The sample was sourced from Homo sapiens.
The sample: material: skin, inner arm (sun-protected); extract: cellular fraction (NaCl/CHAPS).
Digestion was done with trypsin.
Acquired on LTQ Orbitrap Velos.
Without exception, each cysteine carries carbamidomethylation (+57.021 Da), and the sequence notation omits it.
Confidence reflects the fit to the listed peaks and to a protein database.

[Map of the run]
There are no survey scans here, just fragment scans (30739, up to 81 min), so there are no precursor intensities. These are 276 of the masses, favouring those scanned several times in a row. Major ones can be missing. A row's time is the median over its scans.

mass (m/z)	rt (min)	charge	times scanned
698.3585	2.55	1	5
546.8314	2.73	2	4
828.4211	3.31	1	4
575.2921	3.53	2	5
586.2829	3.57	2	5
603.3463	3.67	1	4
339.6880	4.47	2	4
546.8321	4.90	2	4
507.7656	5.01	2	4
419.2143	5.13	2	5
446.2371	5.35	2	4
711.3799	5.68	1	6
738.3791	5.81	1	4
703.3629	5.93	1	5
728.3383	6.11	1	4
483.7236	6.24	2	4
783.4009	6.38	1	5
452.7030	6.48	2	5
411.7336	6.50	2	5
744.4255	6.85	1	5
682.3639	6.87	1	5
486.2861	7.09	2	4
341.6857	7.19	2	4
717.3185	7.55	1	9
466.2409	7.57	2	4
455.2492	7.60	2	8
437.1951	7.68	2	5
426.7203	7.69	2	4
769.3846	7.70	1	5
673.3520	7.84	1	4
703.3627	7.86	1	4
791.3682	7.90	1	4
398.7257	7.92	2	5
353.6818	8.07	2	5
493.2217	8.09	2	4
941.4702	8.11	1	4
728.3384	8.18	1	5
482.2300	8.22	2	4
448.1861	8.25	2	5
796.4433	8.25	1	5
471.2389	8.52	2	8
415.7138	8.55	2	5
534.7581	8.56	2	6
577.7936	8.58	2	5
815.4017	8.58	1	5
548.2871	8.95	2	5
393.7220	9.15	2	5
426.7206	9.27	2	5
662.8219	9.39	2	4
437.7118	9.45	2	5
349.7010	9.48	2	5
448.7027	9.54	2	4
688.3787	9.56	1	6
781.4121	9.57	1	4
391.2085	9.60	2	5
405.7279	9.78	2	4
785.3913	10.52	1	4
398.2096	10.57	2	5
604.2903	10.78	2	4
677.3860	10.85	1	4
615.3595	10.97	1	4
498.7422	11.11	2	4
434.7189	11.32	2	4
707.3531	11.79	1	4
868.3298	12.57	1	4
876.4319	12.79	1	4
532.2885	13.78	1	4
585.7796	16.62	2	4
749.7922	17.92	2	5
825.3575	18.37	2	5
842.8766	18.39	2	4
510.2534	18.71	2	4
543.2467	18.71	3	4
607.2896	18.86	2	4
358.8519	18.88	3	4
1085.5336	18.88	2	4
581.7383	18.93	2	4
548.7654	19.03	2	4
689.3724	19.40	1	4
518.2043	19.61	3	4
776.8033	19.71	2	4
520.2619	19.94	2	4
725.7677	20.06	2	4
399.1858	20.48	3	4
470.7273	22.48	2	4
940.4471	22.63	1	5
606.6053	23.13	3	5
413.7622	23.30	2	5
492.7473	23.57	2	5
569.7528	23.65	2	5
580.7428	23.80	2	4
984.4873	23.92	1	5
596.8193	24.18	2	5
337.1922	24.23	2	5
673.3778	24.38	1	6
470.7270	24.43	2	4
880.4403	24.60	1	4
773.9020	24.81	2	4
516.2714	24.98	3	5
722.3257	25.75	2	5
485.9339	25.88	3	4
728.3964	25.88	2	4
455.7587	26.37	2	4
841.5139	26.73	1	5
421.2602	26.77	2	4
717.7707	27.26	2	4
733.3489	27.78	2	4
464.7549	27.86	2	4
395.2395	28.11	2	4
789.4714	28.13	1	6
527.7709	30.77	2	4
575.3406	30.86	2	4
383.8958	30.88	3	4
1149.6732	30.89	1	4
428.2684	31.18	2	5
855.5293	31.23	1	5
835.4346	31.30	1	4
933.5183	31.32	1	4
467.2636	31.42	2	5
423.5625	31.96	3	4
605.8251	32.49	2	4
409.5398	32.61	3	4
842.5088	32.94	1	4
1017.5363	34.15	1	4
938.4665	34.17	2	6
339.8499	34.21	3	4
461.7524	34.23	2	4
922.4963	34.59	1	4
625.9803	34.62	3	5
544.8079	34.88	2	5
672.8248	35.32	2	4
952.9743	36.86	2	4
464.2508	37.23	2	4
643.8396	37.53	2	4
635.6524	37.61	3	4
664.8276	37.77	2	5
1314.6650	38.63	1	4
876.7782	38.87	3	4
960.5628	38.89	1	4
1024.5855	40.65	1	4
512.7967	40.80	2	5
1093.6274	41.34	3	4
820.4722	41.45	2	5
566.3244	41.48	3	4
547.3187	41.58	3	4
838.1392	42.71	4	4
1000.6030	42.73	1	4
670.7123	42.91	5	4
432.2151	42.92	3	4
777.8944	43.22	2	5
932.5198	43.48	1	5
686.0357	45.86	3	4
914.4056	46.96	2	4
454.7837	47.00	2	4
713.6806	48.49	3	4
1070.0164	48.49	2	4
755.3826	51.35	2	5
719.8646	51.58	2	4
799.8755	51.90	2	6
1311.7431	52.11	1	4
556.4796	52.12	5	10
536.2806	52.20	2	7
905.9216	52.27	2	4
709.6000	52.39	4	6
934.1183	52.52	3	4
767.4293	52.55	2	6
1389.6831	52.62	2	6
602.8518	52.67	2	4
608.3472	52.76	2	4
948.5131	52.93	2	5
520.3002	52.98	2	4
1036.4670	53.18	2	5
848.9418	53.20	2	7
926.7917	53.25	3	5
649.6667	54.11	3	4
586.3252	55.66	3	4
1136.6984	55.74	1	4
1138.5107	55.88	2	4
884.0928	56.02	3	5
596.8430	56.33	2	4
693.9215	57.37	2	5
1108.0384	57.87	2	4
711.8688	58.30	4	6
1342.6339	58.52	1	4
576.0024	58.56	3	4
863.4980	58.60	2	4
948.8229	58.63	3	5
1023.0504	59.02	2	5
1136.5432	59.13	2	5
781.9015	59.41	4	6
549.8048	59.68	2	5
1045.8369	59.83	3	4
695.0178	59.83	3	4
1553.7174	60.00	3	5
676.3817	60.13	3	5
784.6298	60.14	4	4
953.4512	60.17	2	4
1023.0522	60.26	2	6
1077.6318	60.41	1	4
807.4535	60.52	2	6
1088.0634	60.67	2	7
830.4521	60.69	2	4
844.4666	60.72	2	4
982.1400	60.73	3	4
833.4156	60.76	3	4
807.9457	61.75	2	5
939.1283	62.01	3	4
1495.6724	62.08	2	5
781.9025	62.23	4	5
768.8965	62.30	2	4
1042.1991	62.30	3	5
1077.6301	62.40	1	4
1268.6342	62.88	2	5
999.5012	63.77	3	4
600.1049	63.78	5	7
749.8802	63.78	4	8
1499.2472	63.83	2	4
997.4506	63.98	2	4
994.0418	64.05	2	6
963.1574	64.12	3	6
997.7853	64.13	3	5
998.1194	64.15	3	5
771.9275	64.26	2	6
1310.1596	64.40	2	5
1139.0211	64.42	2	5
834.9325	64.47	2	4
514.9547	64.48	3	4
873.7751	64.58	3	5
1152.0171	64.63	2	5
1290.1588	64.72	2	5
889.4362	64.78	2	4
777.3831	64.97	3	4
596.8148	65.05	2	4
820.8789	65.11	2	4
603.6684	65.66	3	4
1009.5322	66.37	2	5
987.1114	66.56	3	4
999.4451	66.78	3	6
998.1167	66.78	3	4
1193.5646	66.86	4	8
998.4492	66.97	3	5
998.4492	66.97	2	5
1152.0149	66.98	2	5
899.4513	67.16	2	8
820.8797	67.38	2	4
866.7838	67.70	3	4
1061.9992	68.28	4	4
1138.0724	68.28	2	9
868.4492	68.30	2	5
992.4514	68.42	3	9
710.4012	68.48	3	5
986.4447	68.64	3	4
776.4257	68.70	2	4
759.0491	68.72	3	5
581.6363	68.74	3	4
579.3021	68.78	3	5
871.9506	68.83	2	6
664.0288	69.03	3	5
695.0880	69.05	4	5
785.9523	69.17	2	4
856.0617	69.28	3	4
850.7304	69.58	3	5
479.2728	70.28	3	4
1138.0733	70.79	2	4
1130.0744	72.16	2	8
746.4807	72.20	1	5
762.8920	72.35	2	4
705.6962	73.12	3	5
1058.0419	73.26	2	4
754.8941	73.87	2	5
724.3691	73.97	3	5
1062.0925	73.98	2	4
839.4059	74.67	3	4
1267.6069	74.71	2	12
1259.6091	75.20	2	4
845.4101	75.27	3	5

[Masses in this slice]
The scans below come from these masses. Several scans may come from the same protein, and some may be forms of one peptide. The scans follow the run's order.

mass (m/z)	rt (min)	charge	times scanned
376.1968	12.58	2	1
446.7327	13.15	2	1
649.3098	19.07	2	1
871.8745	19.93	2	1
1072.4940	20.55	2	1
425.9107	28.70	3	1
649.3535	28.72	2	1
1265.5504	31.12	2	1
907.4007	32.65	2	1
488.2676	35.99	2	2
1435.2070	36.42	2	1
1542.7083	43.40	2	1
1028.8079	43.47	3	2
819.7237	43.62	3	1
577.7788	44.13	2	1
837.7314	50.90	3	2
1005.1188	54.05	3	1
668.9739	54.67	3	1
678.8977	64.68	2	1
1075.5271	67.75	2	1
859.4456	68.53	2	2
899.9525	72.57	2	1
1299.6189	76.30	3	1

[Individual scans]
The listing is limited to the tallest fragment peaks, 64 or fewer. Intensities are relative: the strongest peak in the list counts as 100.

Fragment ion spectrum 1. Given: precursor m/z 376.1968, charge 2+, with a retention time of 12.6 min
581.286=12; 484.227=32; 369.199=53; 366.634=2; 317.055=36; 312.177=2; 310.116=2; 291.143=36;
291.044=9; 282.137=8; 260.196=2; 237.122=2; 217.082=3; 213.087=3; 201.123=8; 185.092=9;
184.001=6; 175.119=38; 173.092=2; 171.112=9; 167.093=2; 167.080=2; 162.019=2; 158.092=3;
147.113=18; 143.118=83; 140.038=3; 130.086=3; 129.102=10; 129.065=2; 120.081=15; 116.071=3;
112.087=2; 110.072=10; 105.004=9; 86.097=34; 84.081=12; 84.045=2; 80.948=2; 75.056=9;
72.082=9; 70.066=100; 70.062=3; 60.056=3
Peak assignments:
70.066 immonium P
143.118 a2
369.199 y3
175.119 y1
291.143 y5²⁺
86.097 immonium L/I
484.227 y4
110.072 immonium H
185.092 int PD-CO
171.112 b2
282.137 y5-H2O²⁺
158.092 y1-NH3
213.087 int PD
312.177 y2
310.116 int DGH
112.087 immonium R-NH3
Possible sequences:
  GIPDGHR (confidence 0.99)
Protein: Catalase (CAT, P04040)

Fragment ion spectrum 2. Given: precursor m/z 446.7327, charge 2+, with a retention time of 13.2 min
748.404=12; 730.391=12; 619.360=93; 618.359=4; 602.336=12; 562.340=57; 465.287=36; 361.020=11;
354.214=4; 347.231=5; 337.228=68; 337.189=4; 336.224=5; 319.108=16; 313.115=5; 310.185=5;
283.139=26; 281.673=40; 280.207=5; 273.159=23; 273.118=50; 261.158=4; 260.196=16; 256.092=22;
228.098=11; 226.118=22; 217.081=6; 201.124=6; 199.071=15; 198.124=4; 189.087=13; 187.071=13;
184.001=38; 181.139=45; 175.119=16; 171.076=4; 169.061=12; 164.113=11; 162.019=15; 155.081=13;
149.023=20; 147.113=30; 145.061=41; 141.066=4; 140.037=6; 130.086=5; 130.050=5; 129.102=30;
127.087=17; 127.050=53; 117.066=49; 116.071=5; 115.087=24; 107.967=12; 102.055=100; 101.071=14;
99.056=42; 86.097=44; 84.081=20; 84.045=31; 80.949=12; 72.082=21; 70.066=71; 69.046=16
Peak assignments:
102.055 immonium E
619.360 y6
70.066 immonium P
337.228 y3
562.340 y5
127.050 b2-H2O
117.066 a2
181.139 y1
145.061 b2
281.673 y5²⁺
465.287 y4
84.045 immonium E-H2O
283.139 int GPQ
273.159 y5-NH3²⁺
256.092 b3-H2O
226.118 int PQ
72.082 immonium V
127.087 int GP-CO
199.071 int SE-H2O
101.071 immonium Q
189.087 int SE-CO
187.071 int EG
155.081 int GP
730.391 y7-H2O
748.404 y7
602.336 y6-NH3
169.061 int EG-H2O
164.113 y1-NH3
217.081 int SE
310.185 y6²⁺
313.115 b4-H2O
280.207 y2
198.124 int PQ-CO
Possible sequences:
  GSEGPQGVR(+6) (confidence 0.99)
Protein: Collagen alpha-1(I) chain (COL1A1, P02452)

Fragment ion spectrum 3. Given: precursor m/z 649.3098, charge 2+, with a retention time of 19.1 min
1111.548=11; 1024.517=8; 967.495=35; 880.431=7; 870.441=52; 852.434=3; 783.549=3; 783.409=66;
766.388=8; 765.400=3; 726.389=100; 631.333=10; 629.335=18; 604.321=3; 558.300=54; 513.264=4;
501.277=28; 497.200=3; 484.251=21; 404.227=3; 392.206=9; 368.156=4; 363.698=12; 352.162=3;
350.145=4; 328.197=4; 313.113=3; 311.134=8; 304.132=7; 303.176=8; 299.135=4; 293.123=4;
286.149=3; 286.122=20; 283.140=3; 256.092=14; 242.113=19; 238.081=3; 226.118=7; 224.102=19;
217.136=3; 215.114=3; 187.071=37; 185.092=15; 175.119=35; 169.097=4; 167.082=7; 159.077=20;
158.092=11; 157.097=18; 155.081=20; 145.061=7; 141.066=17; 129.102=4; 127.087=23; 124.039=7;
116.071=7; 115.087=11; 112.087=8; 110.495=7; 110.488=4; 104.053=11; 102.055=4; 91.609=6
Peak assignments:
726.389 y8
783.409 y9
558.300 y6
870.441 y10
187.071 b2
175.119 y1
967.495 y11
501.277 y5
127.087 int GP-CO
484.251 y11²⁺
159.077 a2
155.081 int GP
224.102 int SGP-H2O
242.113 int SGP
629.335 y7
157.097 int PS-CO
185.092 int PS
256.092 b3-H2O
363.698 y8²⁺
158.092 y1-NH3
1111.548 y13
392.206 y9²⁺
303.176 y3
1024.517 y12
112.087 immonium R-NH3
766.388 y9-NH3
167.082 int PS-H2O
145.061 int SG
226.118 int GPA
102.055 immonium E
169.097 int PA
299.135 int GPSG
313.113 b4-H2O
852.434 y10-H2O
765.400 y9-H2O
497.200 b6-H2O
404.227 y4
286.149 y3-NH3
283.140 int GPAG
Possible sequences:
  GESGPSGPAGPTGAR (confidence 0.99)
Protein: Collagen alpha-1(I) chain (COL1A1, P02452)

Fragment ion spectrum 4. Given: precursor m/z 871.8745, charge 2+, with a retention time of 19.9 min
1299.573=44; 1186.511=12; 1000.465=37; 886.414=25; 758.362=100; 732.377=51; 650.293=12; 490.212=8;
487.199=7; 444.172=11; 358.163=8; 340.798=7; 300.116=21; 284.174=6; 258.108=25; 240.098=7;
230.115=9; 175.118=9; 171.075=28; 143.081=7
Peak assignments:
758.362 y7
1299.573 y13
1000.465 y10
171.075 int P(ox)G
886.414 y9
258.108 int P(ox)GS
300.116 b3
1186.511 y12
650.293 y13²⁺
444.172 b5
175.118 y1
487.199 int P(ox)GQMG
240.098 int P(ox)GS-H2O
143.081 int P(ox)G-CO
Possible sequences:
  GEP(ox)GSP(ox)GENGAP(ox)GQMGPR (confidence 0.35)
Protein: Collagen alpha-1(I) chain (COL1A1, P02452), if the peptide is right

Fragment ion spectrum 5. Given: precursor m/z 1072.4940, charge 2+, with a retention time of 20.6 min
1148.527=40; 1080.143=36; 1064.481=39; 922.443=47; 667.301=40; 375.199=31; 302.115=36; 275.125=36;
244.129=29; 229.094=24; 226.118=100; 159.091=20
Peak assignments:
1148.527 y9
667.301 y5
275.125 int HH
302.115 b2
375.199 y3
244.129 y2-NH3
229.094 int NN
159.091 immonium W
Possible sequences:
  WDTNKVDHHTDKYENNK (confidence 0.90)
Protein: Coagulation factor XIII A chain (F13A1, P00488)

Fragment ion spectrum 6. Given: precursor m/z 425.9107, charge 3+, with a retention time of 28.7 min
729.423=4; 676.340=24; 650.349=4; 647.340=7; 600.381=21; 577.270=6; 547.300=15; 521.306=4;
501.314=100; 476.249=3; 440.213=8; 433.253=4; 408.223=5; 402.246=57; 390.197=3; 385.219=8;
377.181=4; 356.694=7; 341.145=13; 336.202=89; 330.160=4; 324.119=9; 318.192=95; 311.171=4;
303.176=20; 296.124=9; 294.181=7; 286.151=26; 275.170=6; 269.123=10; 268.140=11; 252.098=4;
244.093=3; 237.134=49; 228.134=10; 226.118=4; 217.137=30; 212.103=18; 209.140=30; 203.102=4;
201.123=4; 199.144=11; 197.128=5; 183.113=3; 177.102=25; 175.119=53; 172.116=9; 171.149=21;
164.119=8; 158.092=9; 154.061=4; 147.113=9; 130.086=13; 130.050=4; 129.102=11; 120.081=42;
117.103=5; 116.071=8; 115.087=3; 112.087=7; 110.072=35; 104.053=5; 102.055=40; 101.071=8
Peak assignments:
501.314 y4
318.192 b3-H2O
336.202 b3
402.246 y3
175.119 y1
237.134 b2
102.055 immonium E
110.072 immonium H
209.140 a2
286.151 y2-NH3
676.340 b6
600.381 y5
171.149 int VV-CO
303.176 y2
212.103 int PN
547.300 b5
341.145 int PNE
199.144 int VV
228.134 int VQ
158.092 y1-NH3
440.213 int VPNE
101.071 immonium Q
385.219 y3-NH3
112.087 immonium R-NH3
197.128 int VP
729.423 y6
330.160 b6-NH3²⁺
433.253 b4
311.171 int VPN
244.093 int NE
Possible sequences:
  HVVPNEVVVQR (confidence 0.99)
Protein: Gelsolin (GSN, P06396)

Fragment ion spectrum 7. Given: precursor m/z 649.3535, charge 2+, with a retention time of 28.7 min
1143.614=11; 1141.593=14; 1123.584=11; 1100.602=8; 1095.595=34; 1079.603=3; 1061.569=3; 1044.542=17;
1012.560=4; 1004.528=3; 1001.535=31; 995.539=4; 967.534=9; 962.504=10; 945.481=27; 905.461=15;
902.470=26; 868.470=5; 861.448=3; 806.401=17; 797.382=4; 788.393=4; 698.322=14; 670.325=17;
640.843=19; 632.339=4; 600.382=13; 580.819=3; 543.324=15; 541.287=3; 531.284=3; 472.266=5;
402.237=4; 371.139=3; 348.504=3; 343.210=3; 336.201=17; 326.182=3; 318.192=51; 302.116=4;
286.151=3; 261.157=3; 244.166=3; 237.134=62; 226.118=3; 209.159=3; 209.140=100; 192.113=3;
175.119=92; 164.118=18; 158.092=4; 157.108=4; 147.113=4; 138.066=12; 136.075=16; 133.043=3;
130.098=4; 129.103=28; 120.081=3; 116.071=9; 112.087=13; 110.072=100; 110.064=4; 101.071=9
Compared with scan 6, the neutral mass is about 21.98 Da heavier. Shared peaks include that scan's b2, b3, y1 and y5. Moved by the same mass: scan 6's b6 to 698.322.
Peak assignments:
110.072 immonium H
209.140 a2
175.119 y1
237.134 b2
318.192 b3-H2O
1095.595 a10
945.481 y8-NH3
640.843 p-NH3²⁺
336.201 b3
1044.542 y9-NH3
670.325 a6
698.322 b6
112.087 immonium R-NH3
600.382 y5
1123.584 b10
1143.614 y10-NH3
962.504 y8
101.071 immonium Q
158.092 y1-NH3
157.108 y1-H2O
797.382 b7
1061.569 y9
531.284 y9²⁺
580.819 y10²⁺
286.151 y2-NH3
Possible sequences:
  HVVPNEVVVQR + a sodium ion in place of a proton (+21.982 Da) (site open) (confidence 0.90)
Protein: Gelsolin (GSN, P06396)

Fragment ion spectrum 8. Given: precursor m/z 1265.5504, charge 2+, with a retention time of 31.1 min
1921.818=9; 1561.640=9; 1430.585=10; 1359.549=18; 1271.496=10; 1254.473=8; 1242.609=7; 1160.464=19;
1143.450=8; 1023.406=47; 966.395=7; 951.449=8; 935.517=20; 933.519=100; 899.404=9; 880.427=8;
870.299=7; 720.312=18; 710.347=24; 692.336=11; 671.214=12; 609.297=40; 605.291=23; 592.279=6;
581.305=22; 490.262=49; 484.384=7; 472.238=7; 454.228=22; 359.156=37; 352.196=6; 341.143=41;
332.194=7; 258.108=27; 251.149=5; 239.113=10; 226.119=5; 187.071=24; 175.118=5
Peak assignments:
490.262 y5
1023.406 y10
341.143 b4-H2O
609.297 b6
359.156 b4
258.108 b3
710.347 b7
187.071 b2
605.291 y6
454.228 b5-H2O
581.305 a6
1160.464 y11
720.312 y7
1359.549 y13
692.336 b7-H2O
239.113 int HT
1271.496 y12-NH3
1430.585 y14
1921.818 y19
1561.640 y15
951.449 b10-H2O
1143.450 y11-NH3
880.427 b9-H2O
966.395 y9
332.194 y3
472.238 b5
352.196 int TLH
251.149 int LH
Possible sequences:
  DAATLHTSTAMAAQHGMDDDGTGQK (confidence 0.99)
Protein: Gelsolin (GSN, P06396)

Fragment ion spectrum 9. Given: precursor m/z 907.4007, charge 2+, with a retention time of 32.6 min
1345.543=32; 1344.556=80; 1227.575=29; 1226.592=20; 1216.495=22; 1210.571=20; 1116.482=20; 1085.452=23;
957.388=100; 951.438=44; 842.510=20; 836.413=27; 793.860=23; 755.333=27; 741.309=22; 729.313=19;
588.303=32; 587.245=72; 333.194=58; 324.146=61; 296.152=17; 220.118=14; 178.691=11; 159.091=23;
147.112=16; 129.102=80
Peak assignments:
957.388 b9
129.102 y1-H2O
1344.556 b12
587.245 b5
324.146 int HW
333.194 y2
755.333 b7
159.091 immonium W
1085.452 b10
741.309 b13²⁺
1216.495 b11
296.152 int HW-CO
147.112 y1
Possible sequences:
  (ac)-ADSRDPASDQMQHWK (confidence 0.99)
Protein: Catalase (CAT, P04040)

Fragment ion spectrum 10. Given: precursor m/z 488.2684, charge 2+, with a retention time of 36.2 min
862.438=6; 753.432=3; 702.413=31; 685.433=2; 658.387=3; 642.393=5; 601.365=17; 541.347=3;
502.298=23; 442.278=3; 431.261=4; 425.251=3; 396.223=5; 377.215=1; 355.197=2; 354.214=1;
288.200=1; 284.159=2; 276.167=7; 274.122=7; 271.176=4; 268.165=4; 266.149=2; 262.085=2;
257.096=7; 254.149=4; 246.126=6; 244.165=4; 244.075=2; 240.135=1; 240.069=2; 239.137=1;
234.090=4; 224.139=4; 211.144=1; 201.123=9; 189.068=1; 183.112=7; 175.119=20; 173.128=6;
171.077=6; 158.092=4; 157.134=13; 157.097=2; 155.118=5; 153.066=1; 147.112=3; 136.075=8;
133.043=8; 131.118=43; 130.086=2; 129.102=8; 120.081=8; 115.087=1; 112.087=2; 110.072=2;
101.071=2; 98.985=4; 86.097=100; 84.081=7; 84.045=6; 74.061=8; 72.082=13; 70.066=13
Peak assignments:
86.097 immonium L/I
702.413 y6
502.298 y4
175.119 y1
72.082 immonium V
201.123 int SL
133.043 immonium C(cam)
274.122 b2
183.112 int SL-H2O
173.128 int SL-CO
862.438 y7
246.126 a2
271.176 y2-NH3
158.092 y1-NH3
112.087 immonium R-NH3
288.200 y2
Possible sequences:
  LCSLDVLR (confidence 0.98)
Protein: Ubiquitin-associated protein 1-like (UBAP1L, F5GYI3)

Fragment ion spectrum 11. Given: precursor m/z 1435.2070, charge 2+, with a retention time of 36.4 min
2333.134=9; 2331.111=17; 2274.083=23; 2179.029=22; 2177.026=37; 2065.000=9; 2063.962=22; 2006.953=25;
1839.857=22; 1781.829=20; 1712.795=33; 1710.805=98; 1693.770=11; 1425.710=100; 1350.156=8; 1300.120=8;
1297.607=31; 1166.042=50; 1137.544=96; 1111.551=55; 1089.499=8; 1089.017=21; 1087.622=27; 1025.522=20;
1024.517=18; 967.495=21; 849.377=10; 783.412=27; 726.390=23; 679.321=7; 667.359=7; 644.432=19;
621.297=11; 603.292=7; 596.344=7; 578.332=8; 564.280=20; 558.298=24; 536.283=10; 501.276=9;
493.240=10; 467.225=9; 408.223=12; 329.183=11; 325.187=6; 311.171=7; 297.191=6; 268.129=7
Compared with scan 3, this peptide measures about 1571.79 Da heavier. The peaks in common include scan 3's y5, y6, y8, y9, y11, y12 and y13.
Peak assignments:
1425.710 y16
1710.805 y19
1137.544 y26²⁺
1111.551 y13
1166.042 y27²⁺
2177.026 y25
1297.607 y15
783.412 y9
2006.953 y23
558.298 y6
726.390 y8
2274.083 y26
2063.962 y24
967.495 y11
1089.017 y25²⁺
1781.829 y20
1025.522 y12 isotope
1024.517 y12
2331.111 y27
408.223 b5-H2O
329.183 b4
1693.770 y19-NH3
493.240 int PP(ox)GPAG
467.225 int P(ox)GPAGA
501.276 y5
1350.156 y31²⁺
578.332 b7-H2O
268.129 int GPP(ox)
596.344 b7
311.171 b4-H2O
325.187 int GPIG
Possible sequences:
  GLTGPIGPP(ox)GPAGAP(ox)GDKGESGPSGPAGPTGAR (confidence 0.70)
Protein: Collagen alpha-1(I) chain (COL1A1, P02452), if the peptide is right

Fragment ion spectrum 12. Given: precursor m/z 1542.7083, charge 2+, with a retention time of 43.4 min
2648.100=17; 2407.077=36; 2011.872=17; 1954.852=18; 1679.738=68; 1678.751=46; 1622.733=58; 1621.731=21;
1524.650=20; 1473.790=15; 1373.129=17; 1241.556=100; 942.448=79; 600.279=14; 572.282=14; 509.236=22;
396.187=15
Peak assignments:
1241.556 y13
942.448 y10
1678.751 y18
509.236 int P(ox)GPP(ox)GA
1621.731 y17
396.187 int P(ox)GPQ
600.279 int P(ox)GPQGF
Possible sequences:
  GLP(ox)GPP(ox)GAP(ox)GPQGFQGPPGEP(ox)GEPGASGPM(ox)GPR (confidence 0.20)
  GLP(ox)GP(ox)P(ox)GAPGPQGFQGPPGEP(ox)GEP(ox)GASGPMGPR (confidence 0.10)
Protein: Collagen alpha-1(I) chain (COL1A1, P02452), if the peptide is right

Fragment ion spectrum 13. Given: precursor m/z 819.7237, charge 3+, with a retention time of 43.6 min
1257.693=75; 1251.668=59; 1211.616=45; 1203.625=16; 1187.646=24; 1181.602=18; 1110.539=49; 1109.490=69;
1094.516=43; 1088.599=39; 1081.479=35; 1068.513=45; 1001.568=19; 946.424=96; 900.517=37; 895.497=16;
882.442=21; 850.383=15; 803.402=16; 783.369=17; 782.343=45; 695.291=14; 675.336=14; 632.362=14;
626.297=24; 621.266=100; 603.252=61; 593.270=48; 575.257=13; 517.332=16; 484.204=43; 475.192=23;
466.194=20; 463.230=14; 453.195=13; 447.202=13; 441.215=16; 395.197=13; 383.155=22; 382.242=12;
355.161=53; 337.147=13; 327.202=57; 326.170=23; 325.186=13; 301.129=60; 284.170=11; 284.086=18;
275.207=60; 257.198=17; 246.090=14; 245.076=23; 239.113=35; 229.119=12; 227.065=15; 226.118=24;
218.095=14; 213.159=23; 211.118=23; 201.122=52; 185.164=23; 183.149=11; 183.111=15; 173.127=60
Peak assignments:
621.266 b6
946.424 b9
1109.490 b10
603.252 b6-H2O
275.207 y2
355.161 a4
593.270 a6
1211.616 y10
782.343 b14²⁺
484.204 b5
626.297 int PIDYH
326.170 int PID
383.155 b4
466.194 b5-H2O
284.086 b3
257.198 y2-H2O
517.332 y4
227.065 b2
463.230 int HPID
632.362 y5
Possible sequences:
  EN(-nh3)GVTHPIDYHTTDYVDEIKK (confidence 0.70)
Protein: Synaptic vesicle membrane protein VAT-1 homolog (VAT1, Q99536), if the peptide is right

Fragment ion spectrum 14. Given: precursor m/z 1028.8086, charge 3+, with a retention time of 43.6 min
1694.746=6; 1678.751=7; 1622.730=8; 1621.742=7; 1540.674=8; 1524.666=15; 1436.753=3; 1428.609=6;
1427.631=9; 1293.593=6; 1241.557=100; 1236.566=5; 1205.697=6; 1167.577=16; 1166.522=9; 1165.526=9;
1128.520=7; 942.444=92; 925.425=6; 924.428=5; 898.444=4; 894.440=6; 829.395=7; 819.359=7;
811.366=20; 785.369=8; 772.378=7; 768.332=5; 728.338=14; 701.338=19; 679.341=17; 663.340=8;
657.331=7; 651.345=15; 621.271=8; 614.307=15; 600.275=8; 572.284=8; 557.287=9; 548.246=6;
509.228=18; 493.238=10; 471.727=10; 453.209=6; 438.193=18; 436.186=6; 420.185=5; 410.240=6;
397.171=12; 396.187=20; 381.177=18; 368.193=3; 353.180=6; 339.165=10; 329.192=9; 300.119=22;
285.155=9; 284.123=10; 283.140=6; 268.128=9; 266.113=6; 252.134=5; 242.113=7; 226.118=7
Peak assignments:
1241.557 y13
942.444 y10
300.119 int GEP(ox)
396.187 int P(ox)GPQ
811.366 y17²⁺
701.338 y7
381.177 int P(ox)GP(ox)P
679.341 b8
651.345 a8
1524.666 y16
614.307 y6
397.171 int PGEP(ox)
471.727 y10²⁺
493.238 int PGAP(ox)GP
339.165 int P(ox)PGA
284.123 int P(ox)GP(ox)
268.128 int GP(ox)P
329.192 y3
1427.631 y15
557.287 y5
600.275 int P(ox)GPQGF
242.113 int GAP(ox)
772.378 y8
1128.520 y12
226.118 int PQ
829.395 y9
1621.742 y17
1678.751 y18
925.425 y10-NH3
283.140 int GPQ
453.209 int P(ox)GPQG
924.428 y10-H2O
252.134 int GPP
Possible sequences:
  GLP(ox)GP(ox)PGAP(ox)GPQGFQGPPGEP(ox)GEP(ox)GASGPMGPR (confidence 0.25)
Protein: Collagen alpha-1(I) chain (COL1A1, P02452), if the peptide is right

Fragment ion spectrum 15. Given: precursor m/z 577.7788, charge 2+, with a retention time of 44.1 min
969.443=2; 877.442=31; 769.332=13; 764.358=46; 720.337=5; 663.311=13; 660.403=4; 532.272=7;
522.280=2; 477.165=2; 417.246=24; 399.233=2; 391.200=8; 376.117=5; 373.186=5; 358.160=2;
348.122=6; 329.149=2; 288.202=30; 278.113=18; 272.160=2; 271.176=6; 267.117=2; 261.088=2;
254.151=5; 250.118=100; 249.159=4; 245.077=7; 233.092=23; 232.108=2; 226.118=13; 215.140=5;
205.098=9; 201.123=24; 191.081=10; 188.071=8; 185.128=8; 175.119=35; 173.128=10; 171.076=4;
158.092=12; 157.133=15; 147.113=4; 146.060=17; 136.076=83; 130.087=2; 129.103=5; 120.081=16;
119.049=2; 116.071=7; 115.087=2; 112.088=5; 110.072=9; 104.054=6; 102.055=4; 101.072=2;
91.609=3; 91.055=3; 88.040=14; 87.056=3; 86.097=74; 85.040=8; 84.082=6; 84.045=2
Peak assignments:
250.118 a2
136.076 immonium Y
86.097 immonium L/I
764.358 y6
175.119 y1
877.442 y7
288.202 y2
417.246 y3
278.113 b2
88.040 immonium D
663.311 y5
158.092 y1-NH3
391.200 b3
532.272 y4
245.077 int DE
104.054 immonium M
348.122 int TMD
271.176 y2-NH3
112.088 immonium R-NH3
376.117 int MDE
215.140 int IT
373.186 b3-H2O
102.055 immonium E
87.056 a1
84.045 immonium E-H2O
477.165 int TMDE
261.088 b2-NH3
399.233 y3-H2O
358.160 int DEL
Possible sequences:
  NYITMDELR (confidence 0.99)
Protein: Alpha-actinin-1 (ACTN1, P12814)

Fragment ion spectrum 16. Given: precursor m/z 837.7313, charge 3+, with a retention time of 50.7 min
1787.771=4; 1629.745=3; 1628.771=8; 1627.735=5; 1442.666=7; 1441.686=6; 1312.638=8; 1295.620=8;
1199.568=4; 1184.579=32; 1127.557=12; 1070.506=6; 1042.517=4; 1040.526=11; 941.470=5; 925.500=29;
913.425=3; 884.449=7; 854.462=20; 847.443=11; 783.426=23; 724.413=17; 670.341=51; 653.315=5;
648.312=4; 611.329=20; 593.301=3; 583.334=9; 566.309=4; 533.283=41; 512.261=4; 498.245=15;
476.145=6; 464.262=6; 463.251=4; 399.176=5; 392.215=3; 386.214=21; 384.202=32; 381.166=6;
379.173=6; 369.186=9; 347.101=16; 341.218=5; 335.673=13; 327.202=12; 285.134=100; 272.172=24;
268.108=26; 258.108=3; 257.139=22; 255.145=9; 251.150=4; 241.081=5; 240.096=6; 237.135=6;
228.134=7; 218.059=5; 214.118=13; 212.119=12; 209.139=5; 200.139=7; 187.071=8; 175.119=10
Peak assignments:
285.134 b2
670.341 y5
533.283 y4
384.202 b3
1184.579 y11
925.500 y8
272.172 y2
783.426 y6
257.139 a2
386.214 y3
611.329 b5
854.462 y7
724.413 b6
347.101 int CGE
498.245 b4
214.118 int VN
335.673 y5²⁺
1127.557 y10
327.202 int VNL
1040.526 y9
175.119 y1
369.186 y3-NH3
255.145 y2-NH3
583.334 a5
1295.620 y12-NH3
1312.638 y12
187.071 int GE
200.139 int NL-CO
228.134 int NL
884.449 b7
1441.686 y13
464.262 int HVNL
1070.506 b9
476.145 int CGEE
240.096 int EQ-H2O
237.135 int HV
399.176 int HFN
341.218 int NLL
653.315 y5-NH3
218.059 int CG
941.470 b8
1627.735 y15
209.139 int HV-CO
512.261 int LHFN
251.150 int LH
1042.517 a9
1787.771 y16
463.251 y8²⁺
648.312 y12-NH3²⁺
258.108 int EQ
392.215 y6²⁺
Possible sequences:
  FHVNLLCGEEQGSDAALHFNPR (confidence 0.99)
Protein: Galectin-7 (LGALS7, P47929)

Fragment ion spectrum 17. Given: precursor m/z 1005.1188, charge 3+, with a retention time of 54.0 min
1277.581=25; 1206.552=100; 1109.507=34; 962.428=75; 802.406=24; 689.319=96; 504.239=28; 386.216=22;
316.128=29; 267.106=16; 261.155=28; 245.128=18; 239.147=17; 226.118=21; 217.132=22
Peak assignments:
1206.552 y10
689.319 y6
962.428 y8
1109.507 y9
316.128 int WE
261.155 y2
504.239 y4
1277.581 y11
802.406 y7
386.216 b3
217.132 int PF-CO
245.128 int PF
267.106 int HE
Possible sequences:
  AKWETYFDHENTVDAPFCLNANENK (confidence 0.90)
Protein: Serpin B12 (SERPINB12, Q96P63)

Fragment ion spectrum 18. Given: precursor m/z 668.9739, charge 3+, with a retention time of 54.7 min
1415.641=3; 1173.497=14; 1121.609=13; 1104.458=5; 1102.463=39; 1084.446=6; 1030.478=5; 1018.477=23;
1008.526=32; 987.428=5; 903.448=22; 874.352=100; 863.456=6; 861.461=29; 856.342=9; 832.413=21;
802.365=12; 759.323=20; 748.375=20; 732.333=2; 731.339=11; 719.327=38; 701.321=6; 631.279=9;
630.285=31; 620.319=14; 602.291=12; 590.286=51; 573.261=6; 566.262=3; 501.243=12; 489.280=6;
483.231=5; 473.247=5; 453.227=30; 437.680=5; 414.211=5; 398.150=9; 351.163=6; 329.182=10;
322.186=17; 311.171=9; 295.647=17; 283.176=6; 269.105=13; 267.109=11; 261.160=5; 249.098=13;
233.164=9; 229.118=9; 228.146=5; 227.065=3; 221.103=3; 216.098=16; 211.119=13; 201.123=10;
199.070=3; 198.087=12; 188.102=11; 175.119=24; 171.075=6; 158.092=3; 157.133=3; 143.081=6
Peak assignments:
874.352 b8
590.286 y4
1102.463 b10
719.327 y5
630.285 b6
453.227 y3
175.119 y1
1018.477 y8
903.448 y7
832.413 y6
759.323 b7
322.186 y2
295.647 y4²⁺
1173.497 b11
269.105 int HM
249.098 int EH-H2O
211.119 b2-NH3
501.243 b5
602.291 a6
267.109 int EH
201.123 int DL-CO
856.342 b8-H2O
229.118 int DL
398.150 int EHM
573.261 y4-NH3
701.321 y5-H2O
351.163 y5-H2O²⁺
1084.446 b10-H2O
987.428 b9
414.211 b4
473.247 a5
483.231 b5-H2O
437.680 b8²⁺
228.146 b2
158.092 y1-NH3
Possible sequences:
  AREGSEEDLDALEHMFR (confidence 0.99)
Protein: Caspase-14 (CASP14, P31944)

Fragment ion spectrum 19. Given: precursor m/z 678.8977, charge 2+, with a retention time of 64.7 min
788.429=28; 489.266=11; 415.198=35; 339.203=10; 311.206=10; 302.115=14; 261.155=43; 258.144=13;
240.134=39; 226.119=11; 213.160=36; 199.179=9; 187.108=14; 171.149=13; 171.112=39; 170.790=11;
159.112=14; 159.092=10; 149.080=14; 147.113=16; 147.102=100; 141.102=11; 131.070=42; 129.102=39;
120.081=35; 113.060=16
Peak assignments:
261.155 y2
129.102 y1-H2O
240.134 b3-H2O
171.112 b2
415.198 int LWD
788.429 y6
147.113 y1
258.144 b3
489.266 y4
159.092 immonium W
339.203 b4-H2O
Possible sequences:
  LGSVLVLWDINK (confidence 0.99)
Protein: Epidermal retinol dehydrogenase 2 (SDR16C5, Q8N3Y7)

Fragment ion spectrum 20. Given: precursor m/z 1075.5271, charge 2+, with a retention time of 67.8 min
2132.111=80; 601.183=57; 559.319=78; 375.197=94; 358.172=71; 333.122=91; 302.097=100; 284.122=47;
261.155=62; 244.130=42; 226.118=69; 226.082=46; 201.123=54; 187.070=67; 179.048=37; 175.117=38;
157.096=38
Peak assignments:
302.097 b3
375.197 y3
559.319 y5
358.172 y3-NH3
187.070 b2
261.155 y2
244.130 y2-NH3
Possible sequences:
  GEDGEMVKLENLFEALNNK (confidence 0.90)
Protein: Caspase-14 (CASP14, P31944)

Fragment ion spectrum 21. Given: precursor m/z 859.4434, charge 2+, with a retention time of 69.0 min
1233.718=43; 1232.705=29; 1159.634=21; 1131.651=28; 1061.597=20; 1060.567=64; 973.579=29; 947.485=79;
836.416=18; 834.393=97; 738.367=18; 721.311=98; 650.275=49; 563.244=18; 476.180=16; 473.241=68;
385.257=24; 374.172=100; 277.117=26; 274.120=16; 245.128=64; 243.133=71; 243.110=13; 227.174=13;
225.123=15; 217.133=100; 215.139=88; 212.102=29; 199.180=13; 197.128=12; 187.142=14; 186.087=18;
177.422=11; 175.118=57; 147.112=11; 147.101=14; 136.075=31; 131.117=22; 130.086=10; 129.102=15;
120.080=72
Peak assignments:
374.172 int PFE
721.311 y7
834.393 y8
947.485 y9
120.080 immonium F
473.241 int PFEV
1060.567 y10
650.275 y6
1159.634 y11
186.087 b2
563.244 y5
129.102 y1-H2O
147.112 y1
130.086 y1-NH3
Possible sequences:
  GQPFEVLIIASD(-h2o)DGFK (confidence 0.45)
  GQPFEVLIIASDD(-h2o)GFK (confidence 0.45)
Protein: Galectin-7 (LGALS7, P47929)

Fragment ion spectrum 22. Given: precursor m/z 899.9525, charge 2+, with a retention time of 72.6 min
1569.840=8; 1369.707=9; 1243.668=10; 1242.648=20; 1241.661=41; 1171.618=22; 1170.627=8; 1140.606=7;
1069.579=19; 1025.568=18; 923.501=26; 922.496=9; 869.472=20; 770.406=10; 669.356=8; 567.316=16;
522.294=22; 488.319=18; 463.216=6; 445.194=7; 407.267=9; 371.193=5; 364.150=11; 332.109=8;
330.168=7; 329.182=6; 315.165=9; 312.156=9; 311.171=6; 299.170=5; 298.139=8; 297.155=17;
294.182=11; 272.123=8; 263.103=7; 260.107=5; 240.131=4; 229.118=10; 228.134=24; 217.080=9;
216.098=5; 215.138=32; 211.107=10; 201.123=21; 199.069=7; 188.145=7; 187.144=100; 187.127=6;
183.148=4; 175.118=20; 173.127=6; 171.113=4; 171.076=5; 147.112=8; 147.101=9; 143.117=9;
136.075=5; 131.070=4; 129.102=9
Peak assignments:
187.144 a2
215.138 b2
522.294 y4
869.472 y7
1025.568 y9
294.182 y2
364.150 int TFD
770.406 y6
312.156 b3-H2O
407.267 y3
129.102 y1-H2O
272.123 int DGV
332.109 int DTD
669.356 y5
147.112 y1
1140.606 y10
330.168 b3
445.194 int LDTD
188.145 a2 isotope
463.216 int VTFD
371.193 int DGVV
Possible sequences:
  TLDTDLDGVVTFDLFK (confidence 0.90)
Protein: Calpain-1 catalytic subunit (CAPN1, P07384)
Probably mixed in: VQSLQATFGTFESILR [z=2] - y1 175.118, b2 228.134, b3 315.165, y4 488.319, y8 922.496, y11 1241.661, y12 1369.707

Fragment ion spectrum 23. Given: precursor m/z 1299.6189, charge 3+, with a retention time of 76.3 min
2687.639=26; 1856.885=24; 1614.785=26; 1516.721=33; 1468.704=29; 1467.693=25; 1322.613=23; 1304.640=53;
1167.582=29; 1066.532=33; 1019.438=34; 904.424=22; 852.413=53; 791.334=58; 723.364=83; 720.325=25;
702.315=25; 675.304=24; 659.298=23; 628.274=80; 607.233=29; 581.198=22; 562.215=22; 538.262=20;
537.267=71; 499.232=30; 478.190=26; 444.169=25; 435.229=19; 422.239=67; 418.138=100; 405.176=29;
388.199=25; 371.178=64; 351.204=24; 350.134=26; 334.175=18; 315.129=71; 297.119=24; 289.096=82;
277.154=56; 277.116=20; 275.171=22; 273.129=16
Peak assignments:
418.138 int CQE
723.364 y6
628.274 int PICQE
537.267 y4
315.129 int GEQ
422.239 y3
791.334 int PICQEY
277.154 b2
852.413 y7
1304.640 y11
1066.532 y9
499.232 int PICQ
1167.582 y10
1468.704 y12 isotope
405.176 int QEF
1614.785 y13
478.190 int YGEQ
350.134 int YGE
720.325 b6
444.169 int GEQE
702.315 b6-H2O
1467.693 y12
297.119 int GEQ-H2O
275.171 y2
581.198 int CQEY
334.175 b3
Possible sequences:
  LYGEQEFPICQEYLDGVIQFYHTTIESVDFQK (confidence 0.90)
Protein: Serpin B12 (SERPINB12, Q96P63)

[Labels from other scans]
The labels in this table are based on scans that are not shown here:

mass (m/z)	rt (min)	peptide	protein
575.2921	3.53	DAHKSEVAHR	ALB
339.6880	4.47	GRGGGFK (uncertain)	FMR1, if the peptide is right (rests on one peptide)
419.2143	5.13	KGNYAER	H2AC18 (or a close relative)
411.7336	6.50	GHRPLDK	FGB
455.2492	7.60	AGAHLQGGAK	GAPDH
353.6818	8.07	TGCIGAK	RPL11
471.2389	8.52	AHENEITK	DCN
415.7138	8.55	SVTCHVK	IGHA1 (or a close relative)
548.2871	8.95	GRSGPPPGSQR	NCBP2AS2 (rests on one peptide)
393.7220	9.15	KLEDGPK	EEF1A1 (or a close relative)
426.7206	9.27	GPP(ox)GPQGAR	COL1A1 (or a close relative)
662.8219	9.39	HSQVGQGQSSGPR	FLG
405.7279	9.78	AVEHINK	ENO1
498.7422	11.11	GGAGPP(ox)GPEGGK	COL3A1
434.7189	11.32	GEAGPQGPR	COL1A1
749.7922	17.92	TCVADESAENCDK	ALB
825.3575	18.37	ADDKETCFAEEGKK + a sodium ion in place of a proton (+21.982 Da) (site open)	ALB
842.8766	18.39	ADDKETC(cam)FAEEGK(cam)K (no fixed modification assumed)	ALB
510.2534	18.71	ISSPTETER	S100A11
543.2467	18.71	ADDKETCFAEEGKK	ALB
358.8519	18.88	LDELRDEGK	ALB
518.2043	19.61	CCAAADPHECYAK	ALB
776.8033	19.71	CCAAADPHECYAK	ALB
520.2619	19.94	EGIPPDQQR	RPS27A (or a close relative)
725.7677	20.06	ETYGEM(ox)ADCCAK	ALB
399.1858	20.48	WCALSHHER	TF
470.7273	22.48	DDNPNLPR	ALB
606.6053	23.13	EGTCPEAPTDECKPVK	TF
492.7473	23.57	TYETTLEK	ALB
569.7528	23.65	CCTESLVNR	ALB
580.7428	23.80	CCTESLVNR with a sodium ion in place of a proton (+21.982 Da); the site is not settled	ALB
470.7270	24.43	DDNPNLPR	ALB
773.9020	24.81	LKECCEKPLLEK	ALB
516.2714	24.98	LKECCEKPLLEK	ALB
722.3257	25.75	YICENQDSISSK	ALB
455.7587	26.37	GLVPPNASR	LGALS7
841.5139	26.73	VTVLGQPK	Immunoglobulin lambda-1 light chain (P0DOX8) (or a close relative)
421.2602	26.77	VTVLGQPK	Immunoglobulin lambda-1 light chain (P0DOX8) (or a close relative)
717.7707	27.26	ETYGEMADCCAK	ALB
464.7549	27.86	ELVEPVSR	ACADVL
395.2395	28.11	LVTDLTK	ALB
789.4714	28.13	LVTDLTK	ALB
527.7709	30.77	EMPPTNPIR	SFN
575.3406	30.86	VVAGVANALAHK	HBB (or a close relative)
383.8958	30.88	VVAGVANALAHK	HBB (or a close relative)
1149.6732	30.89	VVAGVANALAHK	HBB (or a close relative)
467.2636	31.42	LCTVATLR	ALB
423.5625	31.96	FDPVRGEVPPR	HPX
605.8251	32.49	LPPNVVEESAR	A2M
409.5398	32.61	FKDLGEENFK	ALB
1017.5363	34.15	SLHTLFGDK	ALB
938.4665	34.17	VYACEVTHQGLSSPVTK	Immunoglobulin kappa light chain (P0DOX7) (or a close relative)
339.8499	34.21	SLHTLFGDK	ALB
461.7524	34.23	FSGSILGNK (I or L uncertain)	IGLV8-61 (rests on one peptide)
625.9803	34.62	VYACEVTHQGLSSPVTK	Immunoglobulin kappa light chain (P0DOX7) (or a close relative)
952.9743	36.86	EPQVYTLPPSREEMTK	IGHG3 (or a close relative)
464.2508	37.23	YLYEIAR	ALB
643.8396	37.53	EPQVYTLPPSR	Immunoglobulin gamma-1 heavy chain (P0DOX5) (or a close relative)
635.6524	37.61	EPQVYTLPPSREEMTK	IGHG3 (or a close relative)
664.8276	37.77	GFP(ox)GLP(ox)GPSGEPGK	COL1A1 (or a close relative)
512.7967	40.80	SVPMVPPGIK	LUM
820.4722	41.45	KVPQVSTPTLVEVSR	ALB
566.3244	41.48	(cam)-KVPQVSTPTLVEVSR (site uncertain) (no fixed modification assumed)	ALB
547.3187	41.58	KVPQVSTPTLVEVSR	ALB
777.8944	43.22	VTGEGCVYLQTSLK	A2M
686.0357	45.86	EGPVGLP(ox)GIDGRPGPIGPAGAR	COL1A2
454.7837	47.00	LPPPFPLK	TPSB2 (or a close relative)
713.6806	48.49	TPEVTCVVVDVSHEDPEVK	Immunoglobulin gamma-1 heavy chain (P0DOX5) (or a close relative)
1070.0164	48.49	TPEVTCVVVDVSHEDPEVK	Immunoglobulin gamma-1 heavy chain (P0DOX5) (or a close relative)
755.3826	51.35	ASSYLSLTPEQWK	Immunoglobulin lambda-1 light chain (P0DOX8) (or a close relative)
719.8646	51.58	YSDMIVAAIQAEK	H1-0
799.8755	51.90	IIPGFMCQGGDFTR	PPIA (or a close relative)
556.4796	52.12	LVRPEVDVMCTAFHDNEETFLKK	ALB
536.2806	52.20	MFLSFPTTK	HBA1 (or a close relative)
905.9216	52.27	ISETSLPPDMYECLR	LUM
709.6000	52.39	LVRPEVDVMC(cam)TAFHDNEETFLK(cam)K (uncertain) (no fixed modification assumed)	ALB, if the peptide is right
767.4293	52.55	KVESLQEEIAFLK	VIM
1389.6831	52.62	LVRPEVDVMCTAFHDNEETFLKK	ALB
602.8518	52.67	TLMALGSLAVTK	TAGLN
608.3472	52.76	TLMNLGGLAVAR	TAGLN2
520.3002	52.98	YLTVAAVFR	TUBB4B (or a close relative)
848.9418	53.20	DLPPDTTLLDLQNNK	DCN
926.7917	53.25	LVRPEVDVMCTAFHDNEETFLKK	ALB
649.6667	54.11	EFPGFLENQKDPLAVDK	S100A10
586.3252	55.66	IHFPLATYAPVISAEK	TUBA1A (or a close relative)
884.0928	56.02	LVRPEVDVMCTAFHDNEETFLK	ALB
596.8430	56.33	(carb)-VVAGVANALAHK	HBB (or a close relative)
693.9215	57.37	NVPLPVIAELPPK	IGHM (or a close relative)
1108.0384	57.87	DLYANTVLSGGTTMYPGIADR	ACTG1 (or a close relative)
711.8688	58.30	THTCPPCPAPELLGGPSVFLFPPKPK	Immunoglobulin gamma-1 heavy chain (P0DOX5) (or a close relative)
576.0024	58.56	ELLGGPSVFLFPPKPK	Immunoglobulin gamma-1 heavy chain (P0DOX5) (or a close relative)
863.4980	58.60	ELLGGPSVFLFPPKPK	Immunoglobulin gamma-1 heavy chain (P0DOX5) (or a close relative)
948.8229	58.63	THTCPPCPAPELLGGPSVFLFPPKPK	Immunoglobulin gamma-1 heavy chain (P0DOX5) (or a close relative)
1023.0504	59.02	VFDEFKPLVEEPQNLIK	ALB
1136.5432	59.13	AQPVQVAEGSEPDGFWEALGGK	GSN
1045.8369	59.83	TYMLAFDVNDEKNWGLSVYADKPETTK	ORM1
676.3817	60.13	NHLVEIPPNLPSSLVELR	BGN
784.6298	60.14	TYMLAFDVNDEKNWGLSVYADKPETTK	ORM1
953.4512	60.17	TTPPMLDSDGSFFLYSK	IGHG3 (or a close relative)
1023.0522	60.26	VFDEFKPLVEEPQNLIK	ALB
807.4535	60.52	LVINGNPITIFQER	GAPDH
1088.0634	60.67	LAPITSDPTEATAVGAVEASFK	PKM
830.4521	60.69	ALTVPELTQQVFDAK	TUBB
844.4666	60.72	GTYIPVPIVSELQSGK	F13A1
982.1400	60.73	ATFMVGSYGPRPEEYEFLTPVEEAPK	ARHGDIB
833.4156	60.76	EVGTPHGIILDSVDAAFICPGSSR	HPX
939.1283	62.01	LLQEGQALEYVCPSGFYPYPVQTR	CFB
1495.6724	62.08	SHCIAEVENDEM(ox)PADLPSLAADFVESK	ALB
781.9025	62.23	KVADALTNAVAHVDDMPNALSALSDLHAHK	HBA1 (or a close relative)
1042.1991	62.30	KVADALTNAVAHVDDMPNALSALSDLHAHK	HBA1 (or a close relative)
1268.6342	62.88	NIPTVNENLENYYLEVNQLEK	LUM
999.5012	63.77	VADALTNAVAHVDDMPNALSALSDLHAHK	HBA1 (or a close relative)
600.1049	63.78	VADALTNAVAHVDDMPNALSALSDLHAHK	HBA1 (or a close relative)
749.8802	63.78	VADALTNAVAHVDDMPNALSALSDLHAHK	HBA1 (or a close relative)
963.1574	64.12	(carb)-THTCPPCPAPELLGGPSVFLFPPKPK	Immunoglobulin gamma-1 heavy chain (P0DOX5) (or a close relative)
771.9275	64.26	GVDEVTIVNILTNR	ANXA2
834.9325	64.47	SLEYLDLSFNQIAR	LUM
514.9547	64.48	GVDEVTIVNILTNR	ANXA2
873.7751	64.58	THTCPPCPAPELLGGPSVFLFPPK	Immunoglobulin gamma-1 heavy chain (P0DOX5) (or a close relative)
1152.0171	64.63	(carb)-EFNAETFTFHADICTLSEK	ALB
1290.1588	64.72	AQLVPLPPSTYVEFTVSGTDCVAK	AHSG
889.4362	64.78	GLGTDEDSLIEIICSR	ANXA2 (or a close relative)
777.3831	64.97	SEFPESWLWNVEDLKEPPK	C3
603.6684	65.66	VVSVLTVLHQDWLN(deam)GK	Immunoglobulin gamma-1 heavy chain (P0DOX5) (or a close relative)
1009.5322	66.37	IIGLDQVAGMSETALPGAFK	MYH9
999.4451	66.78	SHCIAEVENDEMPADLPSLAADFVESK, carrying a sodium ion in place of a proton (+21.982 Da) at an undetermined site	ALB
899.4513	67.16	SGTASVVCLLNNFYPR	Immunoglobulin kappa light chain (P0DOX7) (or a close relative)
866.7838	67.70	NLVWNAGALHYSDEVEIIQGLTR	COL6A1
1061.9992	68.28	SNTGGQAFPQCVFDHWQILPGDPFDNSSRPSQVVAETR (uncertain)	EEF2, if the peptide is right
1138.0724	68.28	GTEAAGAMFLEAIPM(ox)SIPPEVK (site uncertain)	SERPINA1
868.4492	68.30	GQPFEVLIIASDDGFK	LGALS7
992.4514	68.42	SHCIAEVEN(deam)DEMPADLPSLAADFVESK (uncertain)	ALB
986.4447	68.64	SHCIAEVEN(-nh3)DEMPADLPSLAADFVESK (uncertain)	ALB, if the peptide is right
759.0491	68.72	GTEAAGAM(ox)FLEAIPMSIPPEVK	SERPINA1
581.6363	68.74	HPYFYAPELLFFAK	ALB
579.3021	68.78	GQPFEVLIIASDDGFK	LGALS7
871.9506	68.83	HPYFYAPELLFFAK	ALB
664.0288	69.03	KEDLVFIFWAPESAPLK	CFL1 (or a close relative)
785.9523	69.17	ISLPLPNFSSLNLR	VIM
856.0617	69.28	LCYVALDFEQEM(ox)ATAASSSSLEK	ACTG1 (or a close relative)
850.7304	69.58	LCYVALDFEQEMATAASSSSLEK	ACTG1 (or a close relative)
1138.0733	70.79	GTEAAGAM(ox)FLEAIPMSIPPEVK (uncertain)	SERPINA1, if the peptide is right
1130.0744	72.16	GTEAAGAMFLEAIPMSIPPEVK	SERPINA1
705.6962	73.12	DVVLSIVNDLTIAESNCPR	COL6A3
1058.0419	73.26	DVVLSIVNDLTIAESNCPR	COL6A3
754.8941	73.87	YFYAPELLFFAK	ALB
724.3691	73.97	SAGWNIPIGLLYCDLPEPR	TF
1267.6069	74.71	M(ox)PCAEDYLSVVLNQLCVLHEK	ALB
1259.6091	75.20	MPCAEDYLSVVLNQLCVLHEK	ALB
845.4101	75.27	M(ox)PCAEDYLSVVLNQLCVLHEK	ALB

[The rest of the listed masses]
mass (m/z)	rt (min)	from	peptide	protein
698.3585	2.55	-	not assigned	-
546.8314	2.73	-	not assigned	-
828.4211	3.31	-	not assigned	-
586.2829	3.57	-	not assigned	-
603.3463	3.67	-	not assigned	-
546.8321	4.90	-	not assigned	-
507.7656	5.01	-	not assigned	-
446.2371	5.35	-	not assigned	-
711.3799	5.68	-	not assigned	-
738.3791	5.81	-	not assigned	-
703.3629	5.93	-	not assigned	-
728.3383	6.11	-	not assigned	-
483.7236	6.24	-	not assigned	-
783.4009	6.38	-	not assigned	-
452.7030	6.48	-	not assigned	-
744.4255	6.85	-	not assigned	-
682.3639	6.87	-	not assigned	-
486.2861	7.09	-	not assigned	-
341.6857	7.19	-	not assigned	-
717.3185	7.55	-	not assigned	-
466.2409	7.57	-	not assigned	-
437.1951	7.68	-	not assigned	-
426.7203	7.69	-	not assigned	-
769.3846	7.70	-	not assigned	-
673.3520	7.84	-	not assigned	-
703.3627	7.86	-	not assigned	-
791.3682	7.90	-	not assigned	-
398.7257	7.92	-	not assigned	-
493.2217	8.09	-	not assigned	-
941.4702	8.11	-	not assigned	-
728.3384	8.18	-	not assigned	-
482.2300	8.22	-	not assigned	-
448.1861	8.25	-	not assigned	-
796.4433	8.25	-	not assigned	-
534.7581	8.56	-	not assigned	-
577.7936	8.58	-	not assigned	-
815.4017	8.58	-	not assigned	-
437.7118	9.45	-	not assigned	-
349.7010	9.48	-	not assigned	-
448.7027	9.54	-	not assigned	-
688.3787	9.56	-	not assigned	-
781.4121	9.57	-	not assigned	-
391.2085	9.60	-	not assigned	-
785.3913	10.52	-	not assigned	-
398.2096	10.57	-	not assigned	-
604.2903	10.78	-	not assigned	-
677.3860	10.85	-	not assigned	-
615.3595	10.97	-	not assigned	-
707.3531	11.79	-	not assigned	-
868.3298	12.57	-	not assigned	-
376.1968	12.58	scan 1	GIPDGHR	CAT
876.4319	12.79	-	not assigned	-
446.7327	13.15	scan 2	GSEGPQGVR(+6)	COL1A1
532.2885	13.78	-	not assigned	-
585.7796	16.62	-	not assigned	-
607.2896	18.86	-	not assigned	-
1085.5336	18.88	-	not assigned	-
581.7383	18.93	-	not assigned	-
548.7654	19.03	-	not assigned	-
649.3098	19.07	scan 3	GESGPSGPAGPTGAR	COL1A1
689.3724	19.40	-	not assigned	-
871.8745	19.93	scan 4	GEP(ox)GSP(ox)GENGAP(ox)GQMGPR (only a guess)	COL1A1, if the peptide is right
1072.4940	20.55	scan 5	WDTNKVDHHTDKYENNK	F13A1
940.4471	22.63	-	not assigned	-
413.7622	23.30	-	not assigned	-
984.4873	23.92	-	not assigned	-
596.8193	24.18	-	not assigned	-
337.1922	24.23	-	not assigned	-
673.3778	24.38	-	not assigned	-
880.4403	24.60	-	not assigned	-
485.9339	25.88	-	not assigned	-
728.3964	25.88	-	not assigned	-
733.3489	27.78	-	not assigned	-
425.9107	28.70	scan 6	HVVPNEVVVQR	GSN
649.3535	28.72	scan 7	HVVPNEVVVQR with a sodium ion in place of a proton (+21.982 Da) (unlocalised)	GSN
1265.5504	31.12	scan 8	DAATLHTSTAMAAQHGMDDDGTGQK	GSN
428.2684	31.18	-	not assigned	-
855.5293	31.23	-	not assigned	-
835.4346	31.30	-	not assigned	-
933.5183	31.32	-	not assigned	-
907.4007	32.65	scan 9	(ac)-ADSRDPASDQMQHWK	CAT
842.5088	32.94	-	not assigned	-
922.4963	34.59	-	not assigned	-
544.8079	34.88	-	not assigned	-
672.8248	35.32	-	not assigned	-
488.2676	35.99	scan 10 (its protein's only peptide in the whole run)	LCSLDVLR	UBAP1L (rests on one peptide)
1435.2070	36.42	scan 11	GLTGPIGPP(ox)GPAGAP(ox)GDKGESGPSGPAGPTGAR (uncertain)	COL1A1, if the peptide is right
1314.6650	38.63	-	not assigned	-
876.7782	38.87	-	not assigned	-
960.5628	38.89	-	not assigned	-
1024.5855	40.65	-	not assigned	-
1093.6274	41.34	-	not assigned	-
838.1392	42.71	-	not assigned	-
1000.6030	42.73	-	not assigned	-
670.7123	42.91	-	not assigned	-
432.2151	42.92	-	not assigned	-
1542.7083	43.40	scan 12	GLP(ox)GPP(ox)GAP(ox)GPQGFQGPPGEP(ox)GEPGASGPM(ox)GPR (only a guess)	COL1A1, if the peptide is right
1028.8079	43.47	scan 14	GLP(ox)GP(ox)PGAP(ox)GPQGFQGPPGEP(ox)GEP(ox)GASGPMGPR (only a guess)	COL1A1, if the peptide is right
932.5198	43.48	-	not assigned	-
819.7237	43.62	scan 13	EN(-nh3)GVTHPIDYHTTDYVDEIKK (uncertain)	VAT1, if the peptide is right
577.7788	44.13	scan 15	NYITMDELR	ACTN1
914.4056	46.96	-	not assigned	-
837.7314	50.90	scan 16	FHVNLLCGEEQGSDAALHFNPR	LGALS7
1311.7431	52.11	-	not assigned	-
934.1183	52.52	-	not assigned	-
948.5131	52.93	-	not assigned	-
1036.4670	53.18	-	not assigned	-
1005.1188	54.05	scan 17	AKWETYFDHENTVDAPFCLNANENK	SERPINB12
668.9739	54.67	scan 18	AREGSEEDLDALEHMFR	CASP14
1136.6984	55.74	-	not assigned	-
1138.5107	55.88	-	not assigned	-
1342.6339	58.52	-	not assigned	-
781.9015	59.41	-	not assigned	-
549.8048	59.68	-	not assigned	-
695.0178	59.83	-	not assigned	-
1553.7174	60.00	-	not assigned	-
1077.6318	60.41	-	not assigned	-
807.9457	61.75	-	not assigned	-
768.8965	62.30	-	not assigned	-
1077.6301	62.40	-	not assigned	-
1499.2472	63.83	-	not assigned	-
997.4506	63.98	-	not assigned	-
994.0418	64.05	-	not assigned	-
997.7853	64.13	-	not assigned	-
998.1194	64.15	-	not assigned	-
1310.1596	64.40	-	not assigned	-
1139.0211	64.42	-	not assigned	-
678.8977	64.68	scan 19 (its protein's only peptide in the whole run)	LGSVLVLWDINK	SDR16C5 (rests on one peptide)
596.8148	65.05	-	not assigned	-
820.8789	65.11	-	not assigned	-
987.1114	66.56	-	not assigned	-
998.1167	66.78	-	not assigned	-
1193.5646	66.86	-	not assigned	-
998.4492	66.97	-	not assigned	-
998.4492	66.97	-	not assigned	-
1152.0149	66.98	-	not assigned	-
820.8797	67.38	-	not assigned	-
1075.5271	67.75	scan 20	GEDGEMVKLENLFEALNNK	CASP14
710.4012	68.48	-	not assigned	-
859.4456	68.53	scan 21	GQPFEVLIIASD(-h2o)DGFK (site uncertain)	LGALS7
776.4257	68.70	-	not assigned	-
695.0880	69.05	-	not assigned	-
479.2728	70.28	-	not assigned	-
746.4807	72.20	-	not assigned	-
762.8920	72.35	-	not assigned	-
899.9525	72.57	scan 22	TLDTDLDGVVTFDLFK	CAPN1
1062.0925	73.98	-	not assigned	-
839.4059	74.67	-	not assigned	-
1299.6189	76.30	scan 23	LYGEQEFPICQEYLDGVIQFYHTTIESVDFQK	SERPINB12

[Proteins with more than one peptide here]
- Scans 1 and 9: 2 peptides of Catalase (CAT, P04040). These scans cover residues 2-16 and 204-210 of its 527 residues.
- Scans 2 and 3: 2 peptides of Collagen alpha-1(I) chain (COL1A1, P02452). These scans cover residues 362-370 and 782-796 of its 1464 residues. Scans 4, 11, 12 and 14 may belong here too.
- Scans 6, 7 and 8: 2 peptides of Gelsolin (GSN, P06396). These scans cover residues 178-188 and 423-447 of its 782 residues.
- Scans 16 and 21: 2 peptides of Galectin-7 (LGALS7, P47929). These scans cover residues 33-54 and 84-99 of its 136 residues.
- Scans 17 and 23: 2 peptides of Serpin B12 (SERPINB12, Q96P63). These scans cover residues 118-149 and 195-219 of its 405 residues.
- Scans 18 and 20: 2 peptides of Caspase-14 (CASP14, P31944). These scans cover residues 28-44 and 97-115 of its 242 residues.